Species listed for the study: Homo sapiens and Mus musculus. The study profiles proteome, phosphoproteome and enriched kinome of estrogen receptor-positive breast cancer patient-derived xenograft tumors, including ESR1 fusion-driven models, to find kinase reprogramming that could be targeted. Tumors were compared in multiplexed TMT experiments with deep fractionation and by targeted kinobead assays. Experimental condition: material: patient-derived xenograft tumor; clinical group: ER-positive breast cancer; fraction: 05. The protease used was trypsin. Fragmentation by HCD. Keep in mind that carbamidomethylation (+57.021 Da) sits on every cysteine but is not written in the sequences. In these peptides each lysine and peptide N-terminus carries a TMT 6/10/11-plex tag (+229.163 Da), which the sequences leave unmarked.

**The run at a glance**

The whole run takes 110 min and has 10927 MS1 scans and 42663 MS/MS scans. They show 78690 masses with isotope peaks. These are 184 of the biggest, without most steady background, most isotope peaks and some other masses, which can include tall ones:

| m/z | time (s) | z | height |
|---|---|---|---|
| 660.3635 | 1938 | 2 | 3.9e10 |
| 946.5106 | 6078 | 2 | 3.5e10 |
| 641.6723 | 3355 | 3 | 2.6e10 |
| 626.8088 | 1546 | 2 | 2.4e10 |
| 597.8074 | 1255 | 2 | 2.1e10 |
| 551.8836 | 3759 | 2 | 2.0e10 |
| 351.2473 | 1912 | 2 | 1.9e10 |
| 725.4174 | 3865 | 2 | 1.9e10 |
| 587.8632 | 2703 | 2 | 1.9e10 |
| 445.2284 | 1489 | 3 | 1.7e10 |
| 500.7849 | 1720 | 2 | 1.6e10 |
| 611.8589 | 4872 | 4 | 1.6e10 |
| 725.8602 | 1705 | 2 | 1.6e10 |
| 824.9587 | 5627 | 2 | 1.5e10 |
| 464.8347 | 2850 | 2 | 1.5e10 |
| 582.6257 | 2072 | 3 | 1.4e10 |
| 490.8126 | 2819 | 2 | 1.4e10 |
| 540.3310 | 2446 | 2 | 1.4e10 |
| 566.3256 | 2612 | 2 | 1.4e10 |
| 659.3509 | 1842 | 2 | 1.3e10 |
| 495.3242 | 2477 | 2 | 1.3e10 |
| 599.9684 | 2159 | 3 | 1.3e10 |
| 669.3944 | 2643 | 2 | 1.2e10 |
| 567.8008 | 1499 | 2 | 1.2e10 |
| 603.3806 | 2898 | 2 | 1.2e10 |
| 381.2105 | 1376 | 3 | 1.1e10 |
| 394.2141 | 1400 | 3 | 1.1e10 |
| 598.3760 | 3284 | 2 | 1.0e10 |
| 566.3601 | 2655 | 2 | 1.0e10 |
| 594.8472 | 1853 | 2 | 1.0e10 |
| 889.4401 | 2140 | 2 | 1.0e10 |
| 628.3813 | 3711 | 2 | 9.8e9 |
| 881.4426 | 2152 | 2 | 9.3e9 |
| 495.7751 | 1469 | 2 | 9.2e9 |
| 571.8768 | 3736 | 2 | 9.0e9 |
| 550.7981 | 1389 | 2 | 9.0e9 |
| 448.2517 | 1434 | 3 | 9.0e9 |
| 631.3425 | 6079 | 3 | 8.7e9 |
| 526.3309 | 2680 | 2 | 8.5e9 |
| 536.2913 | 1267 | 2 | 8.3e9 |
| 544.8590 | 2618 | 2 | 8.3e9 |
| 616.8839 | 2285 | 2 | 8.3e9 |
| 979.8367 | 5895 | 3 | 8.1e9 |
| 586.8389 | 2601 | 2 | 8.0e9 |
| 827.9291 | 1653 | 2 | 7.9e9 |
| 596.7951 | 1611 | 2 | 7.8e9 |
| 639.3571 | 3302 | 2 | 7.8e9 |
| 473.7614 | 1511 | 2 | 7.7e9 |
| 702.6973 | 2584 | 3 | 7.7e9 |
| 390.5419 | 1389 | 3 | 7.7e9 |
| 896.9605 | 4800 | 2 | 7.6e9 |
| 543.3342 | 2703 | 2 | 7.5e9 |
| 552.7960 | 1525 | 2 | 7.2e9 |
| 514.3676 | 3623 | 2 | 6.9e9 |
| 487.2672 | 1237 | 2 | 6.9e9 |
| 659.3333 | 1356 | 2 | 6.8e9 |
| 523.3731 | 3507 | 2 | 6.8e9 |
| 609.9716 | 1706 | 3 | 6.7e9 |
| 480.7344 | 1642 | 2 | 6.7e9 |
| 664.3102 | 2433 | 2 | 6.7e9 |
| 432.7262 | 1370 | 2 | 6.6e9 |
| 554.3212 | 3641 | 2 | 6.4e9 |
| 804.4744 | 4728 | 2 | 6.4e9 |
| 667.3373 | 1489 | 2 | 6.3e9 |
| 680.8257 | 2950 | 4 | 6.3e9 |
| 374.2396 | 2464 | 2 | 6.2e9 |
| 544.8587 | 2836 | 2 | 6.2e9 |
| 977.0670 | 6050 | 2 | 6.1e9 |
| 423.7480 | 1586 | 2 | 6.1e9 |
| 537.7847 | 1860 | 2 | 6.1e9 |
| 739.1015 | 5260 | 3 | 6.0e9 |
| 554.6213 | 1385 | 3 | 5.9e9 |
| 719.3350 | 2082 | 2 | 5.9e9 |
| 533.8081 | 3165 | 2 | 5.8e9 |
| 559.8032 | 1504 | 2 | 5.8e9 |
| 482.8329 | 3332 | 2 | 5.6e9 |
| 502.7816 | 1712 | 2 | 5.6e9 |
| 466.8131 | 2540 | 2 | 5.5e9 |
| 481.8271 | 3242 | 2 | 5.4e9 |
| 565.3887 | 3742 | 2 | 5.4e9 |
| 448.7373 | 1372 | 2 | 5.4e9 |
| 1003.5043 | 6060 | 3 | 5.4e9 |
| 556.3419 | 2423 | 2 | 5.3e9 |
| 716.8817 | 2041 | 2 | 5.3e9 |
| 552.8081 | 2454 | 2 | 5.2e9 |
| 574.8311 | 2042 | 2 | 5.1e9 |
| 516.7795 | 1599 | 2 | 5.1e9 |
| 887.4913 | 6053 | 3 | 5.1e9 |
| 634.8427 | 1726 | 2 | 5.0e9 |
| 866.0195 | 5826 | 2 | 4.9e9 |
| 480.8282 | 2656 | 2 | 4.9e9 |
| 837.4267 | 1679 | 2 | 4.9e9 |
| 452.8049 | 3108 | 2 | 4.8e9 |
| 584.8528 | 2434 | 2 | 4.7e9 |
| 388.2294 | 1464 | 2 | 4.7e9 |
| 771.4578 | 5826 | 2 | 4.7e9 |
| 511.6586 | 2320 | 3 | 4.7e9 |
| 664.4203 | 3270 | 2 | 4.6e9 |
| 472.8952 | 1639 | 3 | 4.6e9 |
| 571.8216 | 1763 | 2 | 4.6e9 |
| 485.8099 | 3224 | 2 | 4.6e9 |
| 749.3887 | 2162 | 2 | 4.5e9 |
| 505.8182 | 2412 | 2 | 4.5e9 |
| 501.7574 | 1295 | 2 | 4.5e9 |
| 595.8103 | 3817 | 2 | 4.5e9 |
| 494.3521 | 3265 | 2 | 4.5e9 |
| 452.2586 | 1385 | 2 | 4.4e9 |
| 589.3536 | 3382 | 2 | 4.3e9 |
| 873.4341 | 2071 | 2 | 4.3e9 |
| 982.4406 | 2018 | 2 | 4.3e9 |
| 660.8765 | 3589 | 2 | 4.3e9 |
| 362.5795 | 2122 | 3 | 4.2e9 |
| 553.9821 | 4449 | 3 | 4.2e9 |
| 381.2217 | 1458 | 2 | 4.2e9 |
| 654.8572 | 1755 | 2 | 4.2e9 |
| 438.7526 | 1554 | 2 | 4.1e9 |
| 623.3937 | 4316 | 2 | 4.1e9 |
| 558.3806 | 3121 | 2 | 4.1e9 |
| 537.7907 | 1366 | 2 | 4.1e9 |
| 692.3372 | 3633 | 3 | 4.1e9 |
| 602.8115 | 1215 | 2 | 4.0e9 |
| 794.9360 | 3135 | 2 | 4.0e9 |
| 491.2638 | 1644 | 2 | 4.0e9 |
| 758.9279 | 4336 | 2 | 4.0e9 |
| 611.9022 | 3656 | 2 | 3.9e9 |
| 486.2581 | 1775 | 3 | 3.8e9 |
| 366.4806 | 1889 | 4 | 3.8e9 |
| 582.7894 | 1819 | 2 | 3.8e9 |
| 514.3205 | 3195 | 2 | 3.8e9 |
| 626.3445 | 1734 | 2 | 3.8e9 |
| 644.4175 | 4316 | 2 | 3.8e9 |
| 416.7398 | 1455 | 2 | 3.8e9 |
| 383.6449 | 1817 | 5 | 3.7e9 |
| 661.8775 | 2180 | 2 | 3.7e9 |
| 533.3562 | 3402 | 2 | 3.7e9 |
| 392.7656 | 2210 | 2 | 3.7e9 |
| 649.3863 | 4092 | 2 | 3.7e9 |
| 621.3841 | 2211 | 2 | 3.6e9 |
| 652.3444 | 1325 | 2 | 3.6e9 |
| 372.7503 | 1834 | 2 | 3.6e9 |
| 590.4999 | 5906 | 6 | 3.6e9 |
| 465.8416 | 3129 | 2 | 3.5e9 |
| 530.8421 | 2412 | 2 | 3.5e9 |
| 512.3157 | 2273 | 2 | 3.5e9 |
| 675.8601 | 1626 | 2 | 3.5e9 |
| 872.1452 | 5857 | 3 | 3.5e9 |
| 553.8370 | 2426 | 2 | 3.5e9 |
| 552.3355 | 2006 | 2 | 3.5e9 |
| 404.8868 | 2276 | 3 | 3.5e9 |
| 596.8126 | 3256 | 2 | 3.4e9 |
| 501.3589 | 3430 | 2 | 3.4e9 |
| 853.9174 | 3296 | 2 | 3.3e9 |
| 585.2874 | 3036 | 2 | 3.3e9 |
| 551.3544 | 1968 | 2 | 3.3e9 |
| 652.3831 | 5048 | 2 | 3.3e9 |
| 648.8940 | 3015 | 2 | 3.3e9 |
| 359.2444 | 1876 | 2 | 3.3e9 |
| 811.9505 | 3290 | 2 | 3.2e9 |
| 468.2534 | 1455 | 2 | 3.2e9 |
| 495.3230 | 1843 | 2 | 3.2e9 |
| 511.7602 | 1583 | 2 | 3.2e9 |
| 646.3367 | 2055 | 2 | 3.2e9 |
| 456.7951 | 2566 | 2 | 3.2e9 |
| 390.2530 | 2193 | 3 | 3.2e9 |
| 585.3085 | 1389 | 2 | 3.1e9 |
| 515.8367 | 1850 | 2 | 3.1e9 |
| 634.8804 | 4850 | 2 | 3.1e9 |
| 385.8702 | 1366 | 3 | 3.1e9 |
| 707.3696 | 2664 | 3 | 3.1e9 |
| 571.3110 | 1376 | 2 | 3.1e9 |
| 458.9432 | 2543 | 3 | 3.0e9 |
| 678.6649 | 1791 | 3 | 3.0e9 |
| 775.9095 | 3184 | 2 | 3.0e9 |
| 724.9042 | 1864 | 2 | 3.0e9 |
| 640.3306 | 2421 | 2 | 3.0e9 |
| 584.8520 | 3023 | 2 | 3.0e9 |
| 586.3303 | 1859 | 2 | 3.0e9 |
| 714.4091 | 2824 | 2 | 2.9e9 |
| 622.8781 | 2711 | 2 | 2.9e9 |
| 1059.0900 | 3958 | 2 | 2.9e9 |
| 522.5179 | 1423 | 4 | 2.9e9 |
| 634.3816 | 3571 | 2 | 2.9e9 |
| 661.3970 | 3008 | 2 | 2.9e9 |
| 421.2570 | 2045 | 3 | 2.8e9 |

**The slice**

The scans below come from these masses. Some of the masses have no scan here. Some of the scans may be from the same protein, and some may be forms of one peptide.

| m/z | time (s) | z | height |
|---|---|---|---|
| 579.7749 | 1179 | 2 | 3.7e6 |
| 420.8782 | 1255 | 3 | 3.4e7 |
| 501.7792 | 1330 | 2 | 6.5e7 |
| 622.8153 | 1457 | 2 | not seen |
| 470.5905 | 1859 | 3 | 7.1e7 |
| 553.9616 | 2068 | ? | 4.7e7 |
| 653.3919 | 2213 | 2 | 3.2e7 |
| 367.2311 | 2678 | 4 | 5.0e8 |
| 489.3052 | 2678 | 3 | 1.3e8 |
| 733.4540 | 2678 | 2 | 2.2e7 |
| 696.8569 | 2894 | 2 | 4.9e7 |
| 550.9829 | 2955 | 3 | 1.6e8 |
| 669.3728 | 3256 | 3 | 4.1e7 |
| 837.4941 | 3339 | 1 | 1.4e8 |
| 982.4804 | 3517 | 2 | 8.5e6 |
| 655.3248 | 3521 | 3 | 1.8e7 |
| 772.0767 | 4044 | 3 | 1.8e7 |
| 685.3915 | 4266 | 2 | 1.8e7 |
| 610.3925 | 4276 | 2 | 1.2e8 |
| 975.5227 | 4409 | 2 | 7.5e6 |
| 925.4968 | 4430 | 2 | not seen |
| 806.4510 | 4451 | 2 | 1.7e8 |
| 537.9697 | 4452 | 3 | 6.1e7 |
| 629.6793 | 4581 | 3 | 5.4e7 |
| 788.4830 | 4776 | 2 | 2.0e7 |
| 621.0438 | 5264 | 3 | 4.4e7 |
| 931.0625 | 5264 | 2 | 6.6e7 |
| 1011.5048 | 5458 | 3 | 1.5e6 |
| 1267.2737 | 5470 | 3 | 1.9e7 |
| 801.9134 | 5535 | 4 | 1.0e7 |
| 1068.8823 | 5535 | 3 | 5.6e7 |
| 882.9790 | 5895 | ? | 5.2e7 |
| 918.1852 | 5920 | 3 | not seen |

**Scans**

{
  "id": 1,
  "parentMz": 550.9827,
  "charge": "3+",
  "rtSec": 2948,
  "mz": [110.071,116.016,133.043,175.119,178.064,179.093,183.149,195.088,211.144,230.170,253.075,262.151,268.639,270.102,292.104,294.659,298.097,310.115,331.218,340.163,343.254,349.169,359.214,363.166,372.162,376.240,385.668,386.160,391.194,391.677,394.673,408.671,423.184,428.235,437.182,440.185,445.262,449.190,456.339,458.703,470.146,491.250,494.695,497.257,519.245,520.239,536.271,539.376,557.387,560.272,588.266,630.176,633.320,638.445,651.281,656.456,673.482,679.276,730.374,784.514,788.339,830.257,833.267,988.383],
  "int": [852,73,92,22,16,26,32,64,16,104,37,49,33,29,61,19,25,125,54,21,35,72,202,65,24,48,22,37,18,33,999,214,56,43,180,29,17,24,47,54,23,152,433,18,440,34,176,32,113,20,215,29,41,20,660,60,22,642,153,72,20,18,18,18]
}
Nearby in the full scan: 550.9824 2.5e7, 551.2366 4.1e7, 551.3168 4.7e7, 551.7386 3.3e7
Candidate sequences:
1. LLTVQHPLEESR (prob. 99%)
Peak identities: 110.071 -> immonium H; 730.374 -> y6; 557.387 -> b3; 230.170 -> tag ion; 784.514 -> b5; 656.456 -> b4; 262.151 -> y2; 456.339 -> b2; 633.320 -> y5; 343.254 -> b1; 520.239 -> y4; 539.376 -> b3-18; 175.119 -> y1; 638.445 -> b4-18; 391.194 -> y3

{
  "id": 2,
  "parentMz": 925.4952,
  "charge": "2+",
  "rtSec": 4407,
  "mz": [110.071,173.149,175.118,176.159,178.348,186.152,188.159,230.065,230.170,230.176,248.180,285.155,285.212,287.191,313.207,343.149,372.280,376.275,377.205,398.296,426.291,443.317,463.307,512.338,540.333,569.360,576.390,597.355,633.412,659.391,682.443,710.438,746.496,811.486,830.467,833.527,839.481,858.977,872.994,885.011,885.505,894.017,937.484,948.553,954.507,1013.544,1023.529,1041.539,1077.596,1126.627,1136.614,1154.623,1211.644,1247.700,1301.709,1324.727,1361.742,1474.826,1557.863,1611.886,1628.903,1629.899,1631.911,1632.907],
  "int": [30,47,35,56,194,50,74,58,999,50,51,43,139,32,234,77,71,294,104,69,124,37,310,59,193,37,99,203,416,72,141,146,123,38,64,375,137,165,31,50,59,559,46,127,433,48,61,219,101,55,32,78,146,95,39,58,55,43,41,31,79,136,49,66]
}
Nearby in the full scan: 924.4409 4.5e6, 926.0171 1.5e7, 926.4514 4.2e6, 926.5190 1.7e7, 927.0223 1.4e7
Candidate sequences: unknown

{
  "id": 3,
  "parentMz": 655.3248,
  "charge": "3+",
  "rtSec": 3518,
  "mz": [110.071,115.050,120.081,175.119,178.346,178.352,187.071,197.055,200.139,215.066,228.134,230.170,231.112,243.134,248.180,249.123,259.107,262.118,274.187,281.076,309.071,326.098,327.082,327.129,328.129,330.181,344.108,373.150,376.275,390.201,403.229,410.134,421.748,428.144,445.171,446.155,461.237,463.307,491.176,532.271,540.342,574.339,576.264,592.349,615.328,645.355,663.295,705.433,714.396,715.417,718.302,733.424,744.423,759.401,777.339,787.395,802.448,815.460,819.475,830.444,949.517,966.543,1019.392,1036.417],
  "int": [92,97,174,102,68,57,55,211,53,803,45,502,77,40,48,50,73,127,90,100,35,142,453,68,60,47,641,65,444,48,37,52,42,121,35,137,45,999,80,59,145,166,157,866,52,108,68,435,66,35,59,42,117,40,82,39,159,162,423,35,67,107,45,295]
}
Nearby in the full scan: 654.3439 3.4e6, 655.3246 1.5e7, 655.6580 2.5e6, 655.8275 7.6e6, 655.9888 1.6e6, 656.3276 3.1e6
Candidate sequences:
1. CADSNSGDIAVIEEVR (prob. 90%)
Peak identities: 230.170 -> tag ion; 1036.417 -> b8; 815.460 -> y7; 576.264 -> b3; 744.423 -> y6; 645.355 -> y5; 175.119 -> y1; 274.187 -> y2; 777.339 -> b5; 663.295 -> b4; 532.271 -> y4; 390.201 -> b1; 1019.392 -> b8-17; 461.237 -> b2; 403.229 -> y3

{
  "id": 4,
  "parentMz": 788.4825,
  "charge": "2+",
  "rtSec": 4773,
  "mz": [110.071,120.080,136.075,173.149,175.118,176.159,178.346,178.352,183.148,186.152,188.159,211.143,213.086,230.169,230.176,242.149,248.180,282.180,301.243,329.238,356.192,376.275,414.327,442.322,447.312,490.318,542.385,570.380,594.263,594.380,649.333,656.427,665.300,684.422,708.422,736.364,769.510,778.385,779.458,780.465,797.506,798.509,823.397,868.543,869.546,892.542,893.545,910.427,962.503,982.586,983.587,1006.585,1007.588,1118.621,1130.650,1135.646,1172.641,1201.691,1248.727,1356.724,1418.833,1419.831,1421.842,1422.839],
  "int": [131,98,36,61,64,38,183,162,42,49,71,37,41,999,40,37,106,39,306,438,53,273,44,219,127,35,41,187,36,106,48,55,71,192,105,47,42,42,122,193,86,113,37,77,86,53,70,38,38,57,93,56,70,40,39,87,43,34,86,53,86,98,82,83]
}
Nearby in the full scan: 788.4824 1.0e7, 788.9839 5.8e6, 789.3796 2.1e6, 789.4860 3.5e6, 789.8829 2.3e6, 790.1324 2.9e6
Candidate sequences:
1. VIQNLANFAK (prob. 99%)
Peak identities: 230.169 -> tag ion; 329.238 -> b1; 301.243 -> a1; 376.275 -> y1; 442.322 -> b2; 684.422 -> b4; 570.380 -> b3; 447.312 -> y2; 779.458 -> y5; 594.380 -> y3; 708.422 -> y4; 120.080 -> immonium F; 797.506 -> b5; 869.546 -> b6 M+1; 868.543 -> b6; 1007.588 -> y7 M+1; 982.586 -> b7; 1006.585 -> y7; 656.427 -> a4; 356.192 -> internal IQN; 892.542 -> y6; 414.327 -> a2; 769.510 -> a5; 542.385 -> a3

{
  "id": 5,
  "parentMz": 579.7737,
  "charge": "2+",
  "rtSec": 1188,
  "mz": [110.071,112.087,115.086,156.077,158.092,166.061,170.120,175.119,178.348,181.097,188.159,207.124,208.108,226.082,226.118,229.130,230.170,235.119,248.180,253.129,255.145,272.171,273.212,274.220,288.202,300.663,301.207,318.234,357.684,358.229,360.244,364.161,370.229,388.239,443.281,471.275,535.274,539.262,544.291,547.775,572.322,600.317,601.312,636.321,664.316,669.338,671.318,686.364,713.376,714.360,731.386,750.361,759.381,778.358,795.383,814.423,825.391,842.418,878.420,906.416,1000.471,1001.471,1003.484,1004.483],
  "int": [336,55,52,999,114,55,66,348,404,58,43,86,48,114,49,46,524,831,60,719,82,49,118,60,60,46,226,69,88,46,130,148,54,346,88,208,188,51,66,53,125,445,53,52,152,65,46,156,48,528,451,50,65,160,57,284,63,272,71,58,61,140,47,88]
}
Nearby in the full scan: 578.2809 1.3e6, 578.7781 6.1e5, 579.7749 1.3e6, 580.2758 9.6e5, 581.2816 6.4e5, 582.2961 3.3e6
Candidate sequences:
1. ASM[+15.9949]ENQPH (prob. 99%)
Peak identities: 156.077 -> y1; 235.119 -> y2-18; 253.129 -> y2; 714.360 -> b5-64; 230.170 -> tag ion; 600.317 -> b4-64; 388.239 -> b2; 110.071 -> immonium H; 842.418 -> b6-64; 301.207 -> b1; 471.275 -> b3-64; 535.274 -> b3; 778.358 -> b5; 664.316 -> b4; 364.161 -> y3-17; 360.244 -> a2; 273.212 -> a1; 878.420 -> a6; 906.416 -> b6; 370.229 -> b2-18; 547.775 -> prec-64(2+); 636.321 -> a4; 750.361 -> a5

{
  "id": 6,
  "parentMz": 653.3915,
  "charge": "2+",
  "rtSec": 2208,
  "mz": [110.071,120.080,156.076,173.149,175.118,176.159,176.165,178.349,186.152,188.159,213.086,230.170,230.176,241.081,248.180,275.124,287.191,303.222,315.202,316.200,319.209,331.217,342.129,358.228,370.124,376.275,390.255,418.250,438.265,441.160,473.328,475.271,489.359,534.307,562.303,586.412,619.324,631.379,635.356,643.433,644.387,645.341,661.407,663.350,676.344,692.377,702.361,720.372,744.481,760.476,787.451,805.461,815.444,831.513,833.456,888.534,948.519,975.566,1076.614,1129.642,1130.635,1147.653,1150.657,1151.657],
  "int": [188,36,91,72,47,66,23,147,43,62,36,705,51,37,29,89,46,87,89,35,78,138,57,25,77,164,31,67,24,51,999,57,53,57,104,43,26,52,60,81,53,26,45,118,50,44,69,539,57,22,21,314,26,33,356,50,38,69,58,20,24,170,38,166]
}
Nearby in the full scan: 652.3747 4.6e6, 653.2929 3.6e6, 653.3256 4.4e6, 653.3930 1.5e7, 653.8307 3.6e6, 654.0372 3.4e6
Candidate sequences:
1. TSGSTGLPK (prob. 85%)
2. TSGSTGIPK (prob. 10%)
Peak identities (first sequence): 473.328 -> y2; 230.170 -> tag ion; 720.372 -> b6; 833.456 -> b7; 805.461 -> a7; 376.275 -> y1; 331.217 -> b1; 663.350 -> b5; 562.303 -> b4; 303.222 -> a1; 643.433 -> y4; 702.361 -> b6-18; 975.566 -> y8; 418.250 -> b2; 635.356 -> a5; 534.307 -> a4; 475.271 -> b3; 744.481 -> y5; 644.387 -> prec-18(2+); 888.534 -> y7; 692.377 -> a6; 586.412 -> y3; 831.513 -> y6; 390.255 -> a2; 645.341 -> b5-18; 815.444 -> b7-18

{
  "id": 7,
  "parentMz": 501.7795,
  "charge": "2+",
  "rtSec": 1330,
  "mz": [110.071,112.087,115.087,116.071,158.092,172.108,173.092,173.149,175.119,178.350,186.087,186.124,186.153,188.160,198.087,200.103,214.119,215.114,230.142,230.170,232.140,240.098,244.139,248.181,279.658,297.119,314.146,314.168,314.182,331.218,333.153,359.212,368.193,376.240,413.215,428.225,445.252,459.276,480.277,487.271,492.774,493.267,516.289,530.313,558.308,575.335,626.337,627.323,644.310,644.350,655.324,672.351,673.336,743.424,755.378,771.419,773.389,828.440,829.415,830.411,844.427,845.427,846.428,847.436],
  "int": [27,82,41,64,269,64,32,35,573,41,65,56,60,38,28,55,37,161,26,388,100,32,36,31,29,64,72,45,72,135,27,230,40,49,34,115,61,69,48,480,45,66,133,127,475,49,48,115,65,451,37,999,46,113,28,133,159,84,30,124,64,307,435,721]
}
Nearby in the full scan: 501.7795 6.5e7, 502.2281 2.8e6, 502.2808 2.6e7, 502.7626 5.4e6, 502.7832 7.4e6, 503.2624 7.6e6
Candidate sequences:
1. EQANVGR (prob. 99%)
Peak identities: 672.351 -> b4; 175.119 -> y1; 487.271 -> b2; 558.308 -> b3; 644.350 -> y6; 230.170 -> tag ion; 158.092 -> y1-17; 359.212 -> b1; 215.114 -> y2-17; 331.218 -> a1; 516.289 -> y5; 771.419 -> b5; 530.313 -> a3; 627.323 -> y6-17; 428.225 -> y4-17; 743.424 -> a5; 232.140 -> y2; 828.440 -> b6; 112.087 -> immonium R-17; 314.146 -> internal QAN; 314.182 -> y3-17; 459.276 -> a2; 493.267 -> prec-17(2+); 186.087 -> internal AN; 172.108 -> internal QA-28; 445.252 -> y4; 186.124 -> internal NV-28; 200.103 -> internal QA; 492.774 -> prec-18(2+); 214.119 -> internal NV; 655.324 -> b4-17; 413.215 -> internal QANV

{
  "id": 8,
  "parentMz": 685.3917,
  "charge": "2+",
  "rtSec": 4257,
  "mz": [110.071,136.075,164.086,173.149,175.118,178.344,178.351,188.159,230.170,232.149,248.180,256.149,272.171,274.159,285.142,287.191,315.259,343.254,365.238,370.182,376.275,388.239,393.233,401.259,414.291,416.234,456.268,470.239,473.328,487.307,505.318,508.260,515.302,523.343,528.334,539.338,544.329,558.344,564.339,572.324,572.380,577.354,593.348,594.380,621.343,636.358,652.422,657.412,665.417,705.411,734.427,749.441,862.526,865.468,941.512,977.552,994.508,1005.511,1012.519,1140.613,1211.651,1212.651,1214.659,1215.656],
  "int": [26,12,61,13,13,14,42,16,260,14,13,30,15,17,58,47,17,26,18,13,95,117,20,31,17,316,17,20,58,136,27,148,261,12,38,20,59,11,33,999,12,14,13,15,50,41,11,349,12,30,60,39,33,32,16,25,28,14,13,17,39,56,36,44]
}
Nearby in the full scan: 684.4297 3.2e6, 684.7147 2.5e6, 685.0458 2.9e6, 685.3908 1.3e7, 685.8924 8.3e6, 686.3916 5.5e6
Candidate sequences:
1. YDILMEK (prob. 99%)
Peak identities: 230.170 -> tag ion; 508.260 -> b2; 487.307 -> y2-18; 376.275 -> y1; 734.427 -> b4; 621.343 -> b3; 636.358 -> y3; 749.441 -> y4; 862.526 -> y5; 865.468 -> b5; 994.508 -> b6; 505.318 -> y2; 977.552 -> y6; 393.233 -> b1; 365.238 -> a1; 593.348 -> a3; 136.075 -> immonium Y

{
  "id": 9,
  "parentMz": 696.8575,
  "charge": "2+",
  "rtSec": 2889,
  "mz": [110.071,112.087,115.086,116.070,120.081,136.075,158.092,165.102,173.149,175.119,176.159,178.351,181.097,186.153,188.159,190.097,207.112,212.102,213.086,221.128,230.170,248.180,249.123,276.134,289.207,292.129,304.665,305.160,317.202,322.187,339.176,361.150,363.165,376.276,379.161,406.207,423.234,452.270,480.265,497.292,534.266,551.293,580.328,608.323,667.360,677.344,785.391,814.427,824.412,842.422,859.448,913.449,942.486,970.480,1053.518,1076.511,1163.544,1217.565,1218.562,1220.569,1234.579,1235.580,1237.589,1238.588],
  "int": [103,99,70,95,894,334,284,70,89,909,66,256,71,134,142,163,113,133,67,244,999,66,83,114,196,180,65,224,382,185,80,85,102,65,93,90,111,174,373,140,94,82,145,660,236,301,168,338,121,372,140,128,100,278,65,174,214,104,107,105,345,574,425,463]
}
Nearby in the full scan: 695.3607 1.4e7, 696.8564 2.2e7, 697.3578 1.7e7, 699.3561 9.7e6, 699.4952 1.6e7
Candidate sequences:
1. SYQSFQTFR (prob. 99%)
Peak identities: 230.170 -> tag ion; 175.119 -> y1; 120.081 -> immonium F; 608.323 -> b3; 317.202 -> b1; 480.265 -> b2; 842.422 -> b5; 814.427 -> a5; 136.075 -> immonium Y; 677.344 -> b4-18; 158.092 -> y1-17; 970.480 -> b6; 221.128 -> internal TF-28; 305.160 -> y2-17; 289.207 -> a1; 322.187 -> y2; 292.129 -> internal YQ; 452.270 -> a2; 1076.511 -> y8; 785.391 -> y6; 580.328 -> a3; 913.449 -> y7; 824.412 -> b5-18; 276.134 -> internal FQ; 423.234 -> y3; 363.165 -> internal QSF; 942.486 -> a6; 112.087 -> immonium R-17; 534.266 -> y4-17; 379.161 -> internal YQS; 406.207 -> y3-17; 361.150 -> internal YQS-18; 249.123 -> internal TF; 551.293 -> y4; 1053.518 -> b7-18

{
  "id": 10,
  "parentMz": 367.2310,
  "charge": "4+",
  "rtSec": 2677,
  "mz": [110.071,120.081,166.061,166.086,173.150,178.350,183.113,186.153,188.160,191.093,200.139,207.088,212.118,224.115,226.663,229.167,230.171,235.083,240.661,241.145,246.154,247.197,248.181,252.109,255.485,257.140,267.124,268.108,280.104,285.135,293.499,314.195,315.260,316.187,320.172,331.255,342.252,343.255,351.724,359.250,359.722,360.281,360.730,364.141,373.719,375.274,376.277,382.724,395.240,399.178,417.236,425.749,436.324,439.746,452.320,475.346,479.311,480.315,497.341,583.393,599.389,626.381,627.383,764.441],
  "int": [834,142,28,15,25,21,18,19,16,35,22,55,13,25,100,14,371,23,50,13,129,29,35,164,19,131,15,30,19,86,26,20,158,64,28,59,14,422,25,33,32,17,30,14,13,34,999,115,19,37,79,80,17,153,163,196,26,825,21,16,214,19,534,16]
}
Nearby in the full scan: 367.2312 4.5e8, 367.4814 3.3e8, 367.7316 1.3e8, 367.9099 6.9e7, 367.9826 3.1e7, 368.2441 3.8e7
Candidate sequences:
1. LHFHNLVK (prob. 99%)
Peak identities: 376.277 -> y1; 110.071 -> immonium H; 480.315 -> b2; 627.383 -> b3; 343.255 -> b1; 230.171 -> tag ion; 599.389 -> a3; 475.346 -> y2; 252.109 -> internal HN; 452.320 -> a2; 315.260 -> a1; 439.746 -> b5(2+); 120.081 -> immonium F; 257.140 -> internal HF-28; 382.724 -> b4(2+); 285.135 -> internal HF; 240.661 -> b2(2+); 399.178 -> internal FHN; 359.250 -> y1-17; 293.499 -> b5(3+); 224.115 -> internal HN-28; 314.195 -> b3(2+); 255.485 -> b4(3+); 764.441 -> b4; 373.719 -> b4-18(2+)

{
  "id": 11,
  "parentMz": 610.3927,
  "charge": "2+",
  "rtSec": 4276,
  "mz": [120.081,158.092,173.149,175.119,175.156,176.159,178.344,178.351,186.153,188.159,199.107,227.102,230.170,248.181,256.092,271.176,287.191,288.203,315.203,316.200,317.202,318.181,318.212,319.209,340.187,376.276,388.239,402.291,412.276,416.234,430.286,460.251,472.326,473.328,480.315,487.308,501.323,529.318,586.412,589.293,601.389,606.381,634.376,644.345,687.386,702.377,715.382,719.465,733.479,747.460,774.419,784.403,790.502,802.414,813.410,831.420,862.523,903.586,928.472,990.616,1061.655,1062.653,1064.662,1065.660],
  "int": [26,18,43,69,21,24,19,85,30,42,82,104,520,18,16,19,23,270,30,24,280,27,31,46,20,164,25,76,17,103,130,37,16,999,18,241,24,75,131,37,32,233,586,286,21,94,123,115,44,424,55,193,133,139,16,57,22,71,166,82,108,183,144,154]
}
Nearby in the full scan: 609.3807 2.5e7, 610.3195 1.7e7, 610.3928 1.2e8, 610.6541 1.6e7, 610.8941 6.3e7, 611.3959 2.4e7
Candidate sequences:
1. SLGFLPK (prob. 45%)
2. SIGFLPK (prob. 45%)
Peak identities (first sequence): 473.328 -> y2; 634.376 -> b4; 230.170 -> tag ion; 747.460 -> b5; 317.202 -> b1; 487.308 -> b3; 606.381 -> a4; 376.276 -> y1; 790.502 -> y5; 586.412 -> y3; 430.286 -> b2; 719.465 -> a5; 402.291 -> a2; 903.586 -> y6; 733.479 -> y4; 601.389 -> prec-18(2+); 318.181 -> internal LGF; 120.081 -> immonium F; 412.276 -> b2-18

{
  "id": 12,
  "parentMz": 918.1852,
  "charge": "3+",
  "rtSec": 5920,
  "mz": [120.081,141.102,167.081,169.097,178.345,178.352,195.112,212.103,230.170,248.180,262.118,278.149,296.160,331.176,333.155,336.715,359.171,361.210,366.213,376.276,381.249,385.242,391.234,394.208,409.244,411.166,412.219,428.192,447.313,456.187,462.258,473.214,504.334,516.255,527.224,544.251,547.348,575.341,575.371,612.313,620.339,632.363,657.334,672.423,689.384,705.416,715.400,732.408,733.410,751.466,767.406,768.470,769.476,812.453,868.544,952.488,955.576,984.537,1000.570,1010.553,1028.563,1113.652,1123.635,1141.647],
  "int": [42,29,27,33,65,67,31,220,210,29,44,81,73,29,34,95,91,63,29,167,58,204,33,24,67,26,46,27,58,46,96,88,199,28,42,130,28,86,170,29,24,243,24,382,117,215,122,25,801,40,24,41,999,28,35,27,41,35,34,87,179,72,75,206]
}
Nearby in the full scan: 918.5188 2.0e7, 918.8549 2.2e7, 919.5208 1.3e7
Candidate sequences:
1. MTLGTPPTLPNFNALSVPPAGAK (prob. 99%)
Peak identities: 769.476 -> y6; 733.410 -> b5; 672.423 -> y5; 632.363 -> b4; 212.103 -> internal PN; 705.416 -> a5; 230.170 -> tag ion; 1141.647 -> b9; 385.242 -> y6(2+); 504.334 -> y3; 1028.563 -> b8; 575.371 -> y4; 376.276 -> y1; 544.251 -> internal PNFNA; 715.400 -> b5-18; 462.258 -> b2; 336.715 -> y5(2+); 359.171 -> internal PNF; 473.214 -> internal PNFN; 1010.553 -> b8-18; 575.341 -> b3; 278.149 -> internal TPP-18; 1123.635 -> b9-18; 296.160 -> internal TPP; 1113.652 -> a9; 409.244 -> internal PPTL; 361.210 -> b1; 447.313 -> y2; 262.118 -> internal NF; 120.081 -> immonium F; 955.576 -> y8; 868.544 -> y7; 333.155 -> internal FNA; 1000.570 -> a8; 169.097 -> internal PA; 195.112 -> internal PP; 141.102 -> internal PA-28; 812.453 -> b6-18; 547.348 -> a3; 620.339 -> internal PPTLPN; 394.208 -> internal PPAGA; 657.334 -> internal PNFNAL

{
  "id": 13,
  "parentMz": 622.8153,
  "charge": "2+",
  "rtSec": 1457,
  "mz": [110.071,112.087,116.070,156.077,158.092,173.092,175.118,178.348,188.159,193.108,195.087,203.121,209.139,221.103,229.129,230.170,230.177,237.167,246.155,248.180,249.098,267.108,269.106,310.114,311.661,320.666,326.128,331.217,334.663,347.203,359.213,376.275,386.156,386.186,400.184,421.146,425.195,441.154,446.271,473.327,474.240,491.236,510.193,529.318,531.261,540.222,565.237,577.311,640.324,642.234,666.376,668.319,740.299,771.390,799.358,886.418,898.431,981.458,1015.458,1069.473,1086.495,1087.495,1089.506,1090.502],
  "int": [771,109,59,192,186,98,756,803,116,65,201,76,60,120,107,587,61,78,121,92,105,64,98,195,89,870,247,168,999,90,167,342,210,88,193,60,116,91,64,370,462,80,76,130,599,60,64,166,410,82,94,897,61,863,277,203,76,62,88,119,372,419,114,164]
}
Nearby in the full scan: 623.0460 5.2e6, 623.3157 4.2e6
Candidate sequences:
1. EDGHMVTAR (prob. 99%)
Peak identities: 334.663 -> b4(2+); 668.319 -> b4; 771.390 -> y7; 110.071 -> immonium H; 175.118 -> y1; 531.261 -> b3; 230.170 -> tag ion; 474.240 -> b2; 640.324 -> a4; 799.358 -> b5; 326.128 -> internal GHM; 886.418 -> y8; 195.087 -> internal GH; 310.114 -> internal DGH; 400.184 -> b5(2+); 158.092 -> y1-17; 331.217 -> a1; 359.213 -> b1; 577.311 -> y5; 246.155 -> y2; 425.195 -> internal GHMV; 112.087 -> immonium R-17; 229.129 -> y2-17; 269.106 -> internal HM; 173.092 -> internal TA; 441.154 -> internal DGHM; 347.203 -> y3; 491.236 -> b7-18(2+); 898.431 -> b6; 446.271 -> y4; 981.458 -> b7-18

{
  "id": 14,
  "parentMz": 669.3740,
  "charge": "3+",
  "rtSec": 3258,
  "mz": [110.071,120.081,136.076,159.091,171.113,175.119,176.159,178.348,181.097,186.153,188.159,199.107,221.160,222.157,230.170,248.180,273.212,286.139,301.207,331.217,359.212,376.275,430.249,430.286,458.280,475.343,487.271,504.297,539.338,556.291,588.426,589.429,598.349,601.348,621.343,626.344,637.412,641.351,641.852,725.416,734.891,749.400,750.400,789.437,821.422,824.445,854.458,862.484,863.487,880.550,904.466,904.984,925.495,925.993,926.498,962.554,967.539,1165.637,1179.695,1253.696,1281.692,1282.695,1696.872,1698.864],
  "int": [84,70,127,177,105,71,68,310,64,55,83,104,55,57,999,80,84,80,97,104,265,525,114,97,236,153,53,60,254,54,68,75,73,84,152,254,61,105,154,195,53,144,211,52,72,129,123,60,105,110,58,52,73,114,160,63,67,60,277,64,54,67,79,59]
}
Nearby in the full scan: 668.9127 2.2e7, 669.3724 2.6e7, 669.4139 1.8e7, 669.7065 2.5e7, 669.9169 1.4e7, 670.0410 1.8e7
Candidate sequences:
1. AEGRPTPTIEWYK (prob. 99%)
Peak identities: 230.170 -> tag ion; 376.275 -> y1; 539.338 -> y2; 626.344 -> b4-17; 725.416 -> y3; 159.091 -> immonium W; 641.852 -> b10(2+) M+1; 824.445 -> b6-17; 136.076 -> immonium Y; 854.458 -> y4; 430.249 -> b2; 641.351 -> b10(2+); 301.207 -> b1; 273.212 -> a1; 1282.695 -> b10 M+1; 967.539 -> y5; 1253.696 -> a10; 1165.637 -> y7; 1281.692 -> b10; 487.271 -> b3

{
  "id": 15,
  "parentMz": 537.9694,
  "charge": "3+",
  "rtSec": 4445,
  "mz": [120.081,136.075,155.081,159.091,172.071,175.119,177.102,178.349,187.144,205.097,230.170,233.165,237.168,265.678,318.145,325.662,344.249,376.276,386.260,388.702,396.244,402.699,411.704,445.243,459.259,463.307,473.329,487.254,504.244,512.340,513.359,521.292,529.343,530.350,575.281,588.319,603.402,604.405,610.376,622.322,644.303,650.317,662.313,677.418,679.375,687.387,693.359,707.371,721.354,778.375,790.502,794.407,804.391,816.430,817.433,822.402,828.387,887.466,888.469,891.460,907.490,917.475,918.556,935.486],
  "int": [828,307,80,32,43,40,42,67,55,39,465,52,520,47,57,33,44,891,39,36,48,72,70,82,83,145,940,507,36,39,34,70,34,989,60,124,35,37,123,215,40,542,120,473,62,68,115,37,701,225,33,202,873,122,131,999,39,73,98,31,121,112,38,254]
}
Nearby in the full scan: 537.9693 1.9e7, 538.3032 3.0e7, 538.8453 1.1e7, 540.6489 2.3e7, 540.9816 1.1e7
Candidate sequences:
1. PCYATLFGPK (prob. 99%)
Peak identities: 822.402 -> b5; 530.350 -> y3; 473.329 -> y2; 376.276 -> y1; 804.391 -> b5-18; 120.081 -> immonium F; 721.354 -> b4; 650.317 -> b3; 237.168 -> y2(2+); 487.254 -> b2; 677.418 -> y4; 230.170 -> tag ion; 136.075 -> immonium Y; 935.486 -> b6; 622.322 -> a3; 794.407 -> a5; 907.490 -> a6; 693.359 -> a4; 917.475 -> b6-18; 459.259 -> a2; 155.081 -> internal GP; 265.678 -> y3(2+); 177.102 -> internal FG-28; 205.097 -> internal FG; 512.340 -> y3-18; 790.502 -> y5

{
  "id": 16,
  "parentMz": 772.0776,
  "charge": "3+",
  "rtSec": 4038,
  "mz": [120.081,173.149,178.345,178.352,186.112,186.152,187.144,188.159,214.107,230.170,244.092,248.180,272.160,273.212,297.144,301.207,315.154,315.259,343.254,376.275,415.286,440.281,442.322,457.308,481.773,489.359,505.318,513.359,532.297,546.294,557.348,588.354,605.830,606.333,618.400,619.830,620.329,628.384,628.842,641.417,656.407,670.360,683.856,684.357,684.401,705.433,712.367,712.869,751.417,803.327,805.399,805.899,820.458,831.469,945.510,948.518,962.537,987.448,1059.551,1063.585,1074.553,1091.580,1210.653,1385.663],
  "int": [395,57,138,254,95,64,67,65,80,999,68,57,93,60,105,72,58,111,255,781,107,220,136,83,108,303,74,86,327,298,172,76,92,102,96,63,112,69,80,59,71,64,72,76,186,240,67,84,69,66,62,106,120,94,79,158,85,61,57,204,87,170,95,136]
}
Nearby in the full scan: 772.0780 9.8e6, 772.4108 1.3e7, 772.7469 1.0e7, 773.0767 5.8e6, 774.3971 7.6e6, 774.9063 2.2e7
Candidate sequences:
1. ARPFFNEFQGADSEIK (prob. 99%)
Peak identities: 230.170 -> tag ion; 376.275 -> y1; 120.081 -> immonium F; 489.359 -> y2; 546.294 -> b7(2+); 705.433 -> y4; 440.281 -> b2-17; 1063.585 -> a7; 684.401 -> b4-17; 1091.580 -> b7; 948.518 -> y7; 820.458 -> y5; 481.773 -> b6(2+); 805.899 -> b12(2+) M+1; 618.400 -> y3; 831.469 -> b5-17; 1074.553 -> b7-17; 962.537 -> b6; 712.869 -> b10(2+) M+1; 457.308 -> b2; 945.510 -> b6-17; 684.357 -> b9(2+) M+1; 301.207 -> b1; 683.856 -> b9(2+); 244.092 -> internal NE; 712.367 -> b10(2+); 619.830 -> b8(2+); 805.399 -> b12(2+); 273.212 -> a1; 1059.551 -> y8-17

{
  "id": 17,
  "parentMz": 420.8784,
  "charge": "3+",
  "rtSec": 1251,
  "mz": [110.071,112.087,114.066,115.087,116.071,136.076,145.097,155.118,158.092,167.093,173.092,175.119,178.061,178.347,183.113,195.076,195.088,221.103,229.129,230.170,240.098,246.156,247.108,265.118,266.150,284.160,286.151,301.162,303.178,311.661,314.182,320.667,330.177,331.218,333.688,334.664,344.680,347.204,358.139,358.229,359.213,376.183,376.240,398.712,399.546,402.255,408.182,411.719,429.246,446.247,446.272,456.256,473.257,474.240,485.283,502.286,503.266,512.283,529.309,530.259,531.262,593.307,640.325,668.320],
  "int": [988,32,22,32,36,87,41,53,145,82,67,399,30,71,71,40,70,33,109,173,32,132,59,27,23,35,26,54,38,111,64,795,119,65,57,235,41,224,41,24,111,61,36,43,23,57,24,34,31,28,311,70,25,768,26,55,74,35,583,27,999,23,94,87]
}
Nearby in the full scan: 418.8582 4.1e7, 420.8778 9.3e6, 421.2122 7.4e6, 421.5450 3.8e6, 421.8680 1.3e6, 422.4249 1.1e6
Against scan 13, the neutral mass is about 16.00 Da heavier. Shared peaks include that scan's b2, b3, b4, b4(2+), y1, y2, y3 and y4. Moved by the same mass, divided by the ion's charge: that scan's b5(2+) to 408.182, y5 to 593.307.
Candidate sequences:
1. EDGHM[+15.9949]VTAR (prob. 99%)
Peak identities: 531.262 -> b3; 110.071 -> immonium H; 474.240 -> b2; 529.309 -> y5-64; 175.119 -> y1; 446.272 -> y4; 334.664 -> b4(2+); 347.204 -> y3; 230.170 -> tag ion; 158.092 -> y1-17; 246.156 -> y2; 330.177 -> y3-17; 359.213 -> b1; 229.129 -> y2-17; 640.325 -> a4; 668.320 -> b4; 167.093 -> internal GH-28; 503.266 -> a3; 195.088 -> internal GH; 173.092 -> internal TA; 331.218 -> a1; 145.097 -> internal TA-28; 112.087 -> immonium R-17; 429.246 -> y4-17; 446.247 -> a2; 408.182 -> b5(2+); 593.307 -> y5; 399.546 -> prec-64(3+)

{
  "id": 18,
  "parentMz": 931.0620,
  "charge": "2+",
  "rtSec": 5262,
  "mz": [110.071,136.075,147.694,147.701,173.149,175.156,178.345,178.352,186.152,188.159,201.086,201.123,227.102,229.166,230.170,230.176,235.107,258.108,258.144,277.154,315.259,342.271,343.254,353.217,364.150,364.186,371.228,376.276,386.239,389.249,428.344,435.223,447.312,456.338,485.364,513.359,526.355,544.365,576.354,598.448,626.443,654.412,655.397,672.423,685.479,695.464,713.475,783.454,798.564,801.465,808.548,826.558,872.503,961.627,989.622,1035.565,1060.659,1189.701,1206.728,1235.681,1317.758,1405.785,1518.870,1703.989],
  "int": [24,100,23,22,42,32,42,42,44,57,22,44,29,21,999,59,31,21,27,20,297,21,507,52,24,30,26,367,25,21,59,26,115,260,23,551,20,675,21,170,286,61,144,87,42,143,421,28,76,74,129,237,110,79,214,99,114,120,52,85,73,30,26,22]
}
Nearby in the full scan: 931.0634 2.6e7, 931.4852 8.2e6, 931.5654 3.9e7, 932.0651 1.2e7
Candidate sequences:
1. LLGISLYAEQPAK (prob. 99%)
Peak identities: 230.170 -> tag ion; 544.365 -> y3; 513.359 -> b3; 343.254 -> b1; 713.475 -> b5; 376.276 -> y1; 315.259 -> a1; 626.443 -> b4; 456.338 -> b2; 826.558 -> b6; 989.622 -> b7; 598.448 -> a4; 655.397 -> y4-17; 695.464 -> b5-18; 808.548 -> b6-18; 1189.701 -> b9; 447.312 -> y2; 1060.659 -> b8; 872.503 -> y6; 136.075 -> immonium Y; 1035.565 -> y7; 672.423 -> y4; 1235.681 -> y9; 961.627 -> a7; 798.564 -> a6; 801.465 -> y5; 1317.758 -> b10; 654.412 -> y4-18; 428.344 -> a2; 201.123 -> internal IS; 685.479 -> a5; 235.107 -> internal YA; 1405.785 -> y11; 364.186 -> internal SLY; 783.454 -> y5-18; 258.144 -> internal GIS; 1518.870 -> y12; 435.223 -> internal SLYA; 371.228 -> internal LGIS; 364.150 -> internal YAE; 485.364 -> a3; 201.086 -> internal AE; 258.108 -> internal EQ; 526.355 -> y3-18; 277.154 -> internal LY

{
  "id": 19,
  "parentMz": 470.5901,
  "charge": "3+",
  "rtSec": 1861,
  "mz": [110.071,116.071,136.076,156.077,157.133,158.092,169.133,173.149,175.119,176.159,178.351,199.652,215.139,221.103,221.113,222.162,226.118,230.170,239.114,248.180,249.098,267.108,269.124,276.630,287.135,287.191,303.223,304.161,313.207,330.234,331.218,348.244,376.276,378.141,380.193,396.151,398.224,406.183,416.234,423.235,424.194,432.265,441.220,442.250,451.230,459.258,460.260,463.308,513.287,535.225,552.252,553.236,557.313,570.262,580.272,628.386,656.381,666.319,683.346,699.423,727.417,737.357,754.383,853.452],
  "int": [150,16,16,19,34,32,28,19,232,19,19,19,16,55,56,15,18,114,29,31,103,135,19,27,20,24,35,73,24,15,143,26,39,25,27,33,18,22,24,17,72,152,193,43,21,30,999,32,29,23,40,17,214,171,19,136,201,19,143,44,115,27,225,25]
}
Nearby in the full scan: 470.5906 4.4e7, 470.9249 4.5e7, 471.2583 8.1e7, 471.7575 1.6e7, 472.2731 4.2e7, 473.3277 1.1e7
Candidate sequences:
1. TEPVALEHER (prob. 99%)
Peak identities: 460.260 -> b2; 175.119 -> y1; 754.383 -> y6; 557.313 -> b3; 656.381 -> b4; 441.220 -> y3; 570.262 -> y4; 432.265 -> a2; 110.071 -> immonium H; 331.218 -> b1; 683.346 -> y5; 628.386 -> a4; 267.108 -> internal EH; 727.417 -> b5; 230.170 -> tag ion; 249.098 -> internal EH-18; 304.161 -> y2; 424.194 -> y3-17; 221.113 -> y3(2+); 699.423 -> a5; 442.250 -> b2-18; 552.252 -> y4-18; 303.223 -> a1; 396.151 -> internal EHE; 158.092 -> y1-17; 239.114 -> internal EH-28; 380.193 -> internal LEH; 276.630 -> y4-18(2+); 737.357 -> y6-17; 378.141 -> internal EHE-18; 853.452 -> y7; 451.230 -> internal ALEH; 287.135 -> y2-17; 666.319 -> y5-17; 553.236 -> y4-17

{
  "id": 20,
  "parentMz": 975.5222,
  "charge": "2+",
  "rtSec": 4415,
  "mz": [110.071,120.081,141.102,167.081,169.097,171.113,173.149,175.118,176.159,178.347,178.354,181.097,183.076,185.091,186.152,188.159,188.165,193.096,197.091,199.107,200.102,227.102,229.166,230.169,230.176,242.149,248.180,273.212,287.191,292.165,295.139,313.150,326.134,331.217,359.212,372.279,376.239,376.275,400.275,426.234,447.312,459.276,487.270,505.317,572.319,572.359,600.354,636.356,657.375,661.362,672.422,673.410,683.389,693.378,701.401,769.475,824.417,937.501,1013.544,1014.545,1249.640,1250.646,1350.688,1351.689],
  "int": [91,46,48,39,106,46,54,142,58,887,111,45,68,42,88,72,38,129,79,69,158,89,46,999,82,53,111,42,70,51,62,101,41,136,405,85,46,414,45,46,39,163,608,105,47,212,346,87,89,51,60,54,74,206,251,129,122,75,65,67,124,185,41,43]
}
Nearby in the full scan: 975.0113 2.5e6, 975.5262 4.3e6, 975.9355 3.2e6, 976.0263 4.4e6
Candidate sequences:
1. EQLTPSQLMGMEK (prob. 99%)
Peak identities: 230.169 -> tag ion; 487.270 -> b2; 376.275 -> y1; 359.212 -> b1; 600.354 -> b3; 701.401 -> b4; 572.359 -> a3; 693.378 -> y4; 1250.646 -> y9 M+1; 459.276 -> a2; 331.217 -> a1; 1249.640 -> y9; 824.417 -> y5; 505.317 -> y2; 313.150 -> internal PSQ; 636.356 -> y3; 937.501 -> y6; 683.389 -> b4-18; 1014.545 -> b7 M+1; 1013.544 -> b7; 295.139 -> internal PSQ-18; 673.410 -> a4; 426.234 -> internal PSQL; 1351.689 -> y10 M+1; 1350.688 -> y10

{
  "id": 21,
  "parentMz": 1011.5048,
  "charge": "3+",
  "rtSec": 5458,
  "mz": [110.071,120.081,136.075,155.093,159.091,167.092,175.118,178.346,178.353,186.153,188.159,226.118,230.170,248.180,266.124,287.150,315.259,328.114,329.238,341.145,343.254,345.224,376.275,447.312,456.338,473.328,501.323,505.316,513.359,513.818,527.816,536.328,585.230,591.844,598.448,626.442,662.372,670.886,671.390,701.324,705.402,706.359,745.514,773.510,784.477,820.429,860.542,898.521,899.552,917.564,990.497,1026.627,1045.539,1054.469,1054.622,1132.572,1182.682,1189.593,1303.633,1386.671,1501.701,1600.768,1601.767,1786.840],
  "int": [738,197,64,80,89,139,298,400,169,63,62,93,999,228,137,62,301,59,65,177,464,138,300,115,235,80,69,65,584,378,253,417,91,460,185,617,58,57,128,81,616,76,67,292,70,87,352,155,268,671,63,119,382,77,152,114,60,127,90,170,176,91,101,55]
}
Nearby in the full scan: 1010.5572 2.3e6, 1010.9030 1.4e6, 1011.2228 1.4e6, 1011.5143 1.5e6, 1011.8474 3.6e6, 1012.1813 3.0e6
Candidate sequences:
1. IIGIFSGHQWVDM[+15.9949]NGSPQDFNVAVR (prob. 90%)
Peak identities: 230.170 -> tag ion; 110.071 -> immonium H; 917.564 -> b7; 626.442 -> b4; 705.402 -> y6; 513.359 -> b3; 343.254 -> b1; 591.844 -> b9(2+); 1045.539 -> y9; 860.542 -> b6; 315.259 -> a1; 175.118 -> y1; 773.510 -> b5; 899.552 -> b7-18; 527.816 -> b8(2+); 456.338 -> b2; 120.081 -> immonium F; 598.448 -> a4; 341.145 -> internal PQD; 1501.701 -> y14-64; 1386.671 -> y13-64; 1054.622 -> b8; 345.224 -> y3; 266.124 -> internal HQ; 1189.593 -> y11; 1026.627 -> a8; 1132.572 -> y10; 1601.767 -> y15-64 M+1; 226.118 -> internal PQ; 1600.768 -> y15-64; 1303.633 -> y12; 159.091 -> immonium W; 820.429 -> y7; 701.324 -> internal PQDFNV; 745.514 -> a5; 1182.682 -> b9; 1786.840 -> y16-64

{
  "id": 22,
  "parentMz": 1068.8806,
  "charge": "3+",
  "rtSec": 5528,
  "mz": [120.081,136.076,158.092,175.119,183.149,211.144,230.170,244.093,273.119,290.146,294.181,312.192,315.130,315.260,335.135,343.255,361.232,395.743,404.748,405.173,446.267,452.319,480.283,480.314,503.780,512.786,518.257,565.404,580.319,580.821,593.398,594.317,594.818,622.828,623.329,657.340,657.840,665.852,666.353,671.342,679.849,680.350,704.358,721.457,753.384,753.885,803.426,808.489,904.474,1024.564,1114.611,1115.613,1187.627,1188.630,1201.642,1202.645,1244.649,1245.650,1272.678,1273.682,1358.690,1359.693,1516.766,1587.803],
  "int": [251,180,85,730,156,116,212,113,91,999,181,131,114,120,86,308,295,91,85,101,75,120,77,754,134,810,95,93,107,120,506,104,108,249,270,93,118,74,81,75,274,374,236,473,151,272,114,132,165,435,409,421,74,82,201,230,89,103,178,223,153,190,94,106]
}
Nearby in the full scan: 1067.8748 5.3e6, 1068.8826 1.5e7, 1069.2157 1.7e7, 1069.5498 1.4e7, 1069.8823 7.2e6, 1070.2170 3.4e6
Candidate sequences:
1. LHLQSTDYGNFLANEASPLTVSVIDDR (prob. 99%)
Peak identities: 290.146 -> y2; 512.786 -> b7(2+); 480.314 -> b2; 175.119 -> y1; 593.398 -> b3; 721.457 -> b4; 1024.564 -> b7; 1115.613 -> y10 M+1; 1114.611 -> y10; 680.350 -> b10(2+) M+1; 343.255 -> b1; 361.232 -> b4(2+); 679.849 -> b10(2+); 753.885 -> b11(2+) M+1; 623.329 -> b9(2+) M+1; 120.081 -> immonium F; 622.828 -> b9(2+); 704.358 -> y6; 1202.645 -> y11 M+1; 1273.682 -> y12 M+1; 230.170 -> tag ion; 1201.642 -> y11; 1359.693 -> b10 M+1; 294.181 -> internal PLT-18; 136.076 -> immonium Y; 1272.678 -> y12; 904.474 -> y8; 183.149 -> internal PL-28; 1358.690 -> b10; 753.384 -> b11(2+); 503.780 -> b7-18(2+); 808.489 -> b5; 312.192 -> internal PLT; 452.319 -> a2; 315.260 -> a1; 211.144 -> internal PL; 803.426 -> y7; 315.130 -> internal ANE; 244.093 -> internal NE; 594.818 -> b8(2+) M+1; 594.317 -> b8(2+); 1245.650 -> b9 M+1; 405.173 -> y3; 518.257 -> y4; 565.404 -> a3; 273.119 -> y2-17; 395.743 -> b5-18(2+); 1244.649 -> b9; 335.135 -> internal YGN; 158.092 -> y1-17; 404.748 -> b5(2+); 1188.630 -> b8 M+1; 446.267 -> b6-18(2+); 671.342 -> b10-17(2+); 1187.627 -> b8

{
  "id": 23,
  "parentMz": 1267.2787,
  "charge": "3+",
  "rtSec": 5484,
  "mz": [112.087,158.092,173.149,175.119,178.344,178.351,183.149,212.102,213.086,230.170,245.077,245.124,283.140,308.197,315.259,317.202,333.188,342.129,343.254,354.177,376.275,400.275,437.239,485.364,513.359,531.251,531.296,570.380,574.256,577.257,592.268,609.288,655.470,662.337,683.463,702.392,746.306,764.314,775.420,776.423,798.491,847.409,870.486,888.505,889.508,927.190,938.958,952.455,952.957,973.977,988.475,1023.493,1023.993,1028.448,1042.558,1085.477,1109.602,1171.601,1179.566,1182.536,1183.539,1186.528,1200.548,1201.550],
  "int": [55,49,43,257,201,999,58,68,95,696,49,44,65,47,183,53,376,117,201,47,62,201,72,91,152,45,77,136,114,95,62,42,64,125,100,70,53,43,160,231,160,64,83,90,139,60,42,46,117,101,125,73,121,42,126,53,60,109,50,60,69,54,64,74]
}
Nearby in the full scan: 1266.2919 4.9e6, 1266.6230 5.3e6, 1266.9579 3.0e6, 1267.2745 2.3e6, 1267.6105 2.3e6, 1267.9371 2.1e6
Candidate sequences: none found

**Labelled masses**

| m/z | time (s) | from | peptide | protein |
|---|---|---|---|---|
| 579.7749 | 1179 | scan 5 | ASM[+15.9949]ENQPH | ACSL3 |
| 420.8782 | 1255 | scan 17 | EDGHM[+15.9949]VTAR | MTARC2 |
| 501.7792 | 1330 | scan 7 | EQANVGR | ROBO1 |
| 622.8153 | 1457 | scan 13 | EDGHMVTAR | MTARC2 |
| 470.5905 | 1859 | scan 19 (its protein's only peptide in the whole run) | TEPVALEHER | ABHD12 (rests on one peptide) |
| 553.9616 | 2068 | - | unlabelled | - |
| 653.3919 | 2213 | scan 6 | TSGSTGLPK | ACSL3 |
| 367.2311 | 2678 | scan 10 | LHFHNLVK | NOP56 |
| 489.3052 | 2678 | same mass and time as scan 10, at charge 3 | LHFHNLVK | NOP56 |
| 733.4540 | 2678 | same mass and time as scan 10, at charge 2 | LHFHNLVK | NOP56 |
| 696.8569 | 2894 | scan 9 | SYQSFQTFR | GTF3C1 |
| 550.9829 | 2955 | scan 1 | LLTVQHPLEESR | SCYL2 |
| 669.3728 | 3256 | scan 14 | AEGRPTPTIEWYK | ROBO1 (or a close relative) |
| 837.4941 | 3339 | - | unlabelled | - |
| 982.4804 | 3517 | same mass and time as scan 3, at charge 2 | CADSNSGDIAVIEEVR | GTF3C1 |
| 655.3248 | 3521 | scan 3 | CADSNSGDIAVIEEVR | GTF3C1 |
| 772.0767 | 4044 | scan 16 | ARPFFNEFQGADSEIK | ROBO1 |
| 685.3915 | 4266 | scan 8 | YDILMEK | GTF3C1 |
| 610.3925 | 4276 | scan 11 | SLGFLPK (I or L uncertain) | GTF3C1 (or a close relative) |
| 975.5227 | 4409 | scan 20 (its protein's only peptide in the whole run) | EQLTPSQLMGMEK | Tfam (rests on one peptide) |
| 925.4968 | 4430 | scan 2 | unlabelled | - |
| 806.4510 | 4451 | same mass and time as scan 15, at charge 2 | PCYATLFGPK | Crip2 |
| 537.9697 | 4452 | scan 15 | PCYATLFGPK | Crip2 |
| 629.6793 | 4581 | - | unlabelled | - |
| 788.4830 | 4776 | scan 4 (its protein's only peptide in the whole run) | VIQNLANFAK | RASAL2 (rests on one peptide) |
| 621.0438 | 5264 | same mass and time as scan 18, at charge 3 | LLGISLYAEQPAK | MIPEP |
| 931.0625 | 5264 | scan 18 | LLGISLYAEQPAK | MIPEP |
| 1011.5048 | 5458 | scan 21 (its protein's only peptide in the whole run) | IIGIFSGHQWVDM[+15.9949]NGSPQDFNVAVR | PRSS23 (rests on one peptide) |
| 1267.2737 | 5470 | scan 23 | unlabelled | - |
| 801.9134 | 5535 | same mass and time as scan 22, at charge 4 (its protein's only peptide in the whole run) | LHLQSTDYGNFLANEASPLTVSVIDDR | ATP6V0D1 (rests on one peptide) |
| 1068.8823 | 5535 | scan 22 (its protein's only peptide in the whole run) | LHLQSTDYGNFLANEASPLTVSVIDDR | ATP6V0D1 (rests on one peptide) |
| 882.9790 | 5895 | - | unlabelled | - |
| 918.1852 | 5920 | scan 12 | MTLGTPPTLPNFNALSVPPAGAK | SCYL2 |

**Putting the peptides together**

- Scans 1 and 12: 2 peptides of SCY1-like protein 2 (SCYL2, Q6P3W7). These scans cover residues 101-112 and 806-828 of its 929 residues.
- Scans 3, 8, 9 and 11: 4 peptides of General transcription factor 3C polypeptide 1 (GTF3C1, Q12789). These scans cover residues 255-261, 570-585, 790-796 and 1446-1454 of its 2109 residues. 1 of the peptides could also come from a close relative.
- Scans 5 and 6: 2 peptides of Fatty acid CoA ligase Acsl3 (ACSL3, O95573). These scans cover residues 266-273 and 287-295 of its 720 residues.
- Scans 7, 14 and 16: 3 peptides of Roundabout homolog 1 (ROBO1, Q9Y6N7). These scans cover residues 91-103, 751-766 and 1618-1624 of its 1651 residues. 1 of the peptides could also come from a close relative.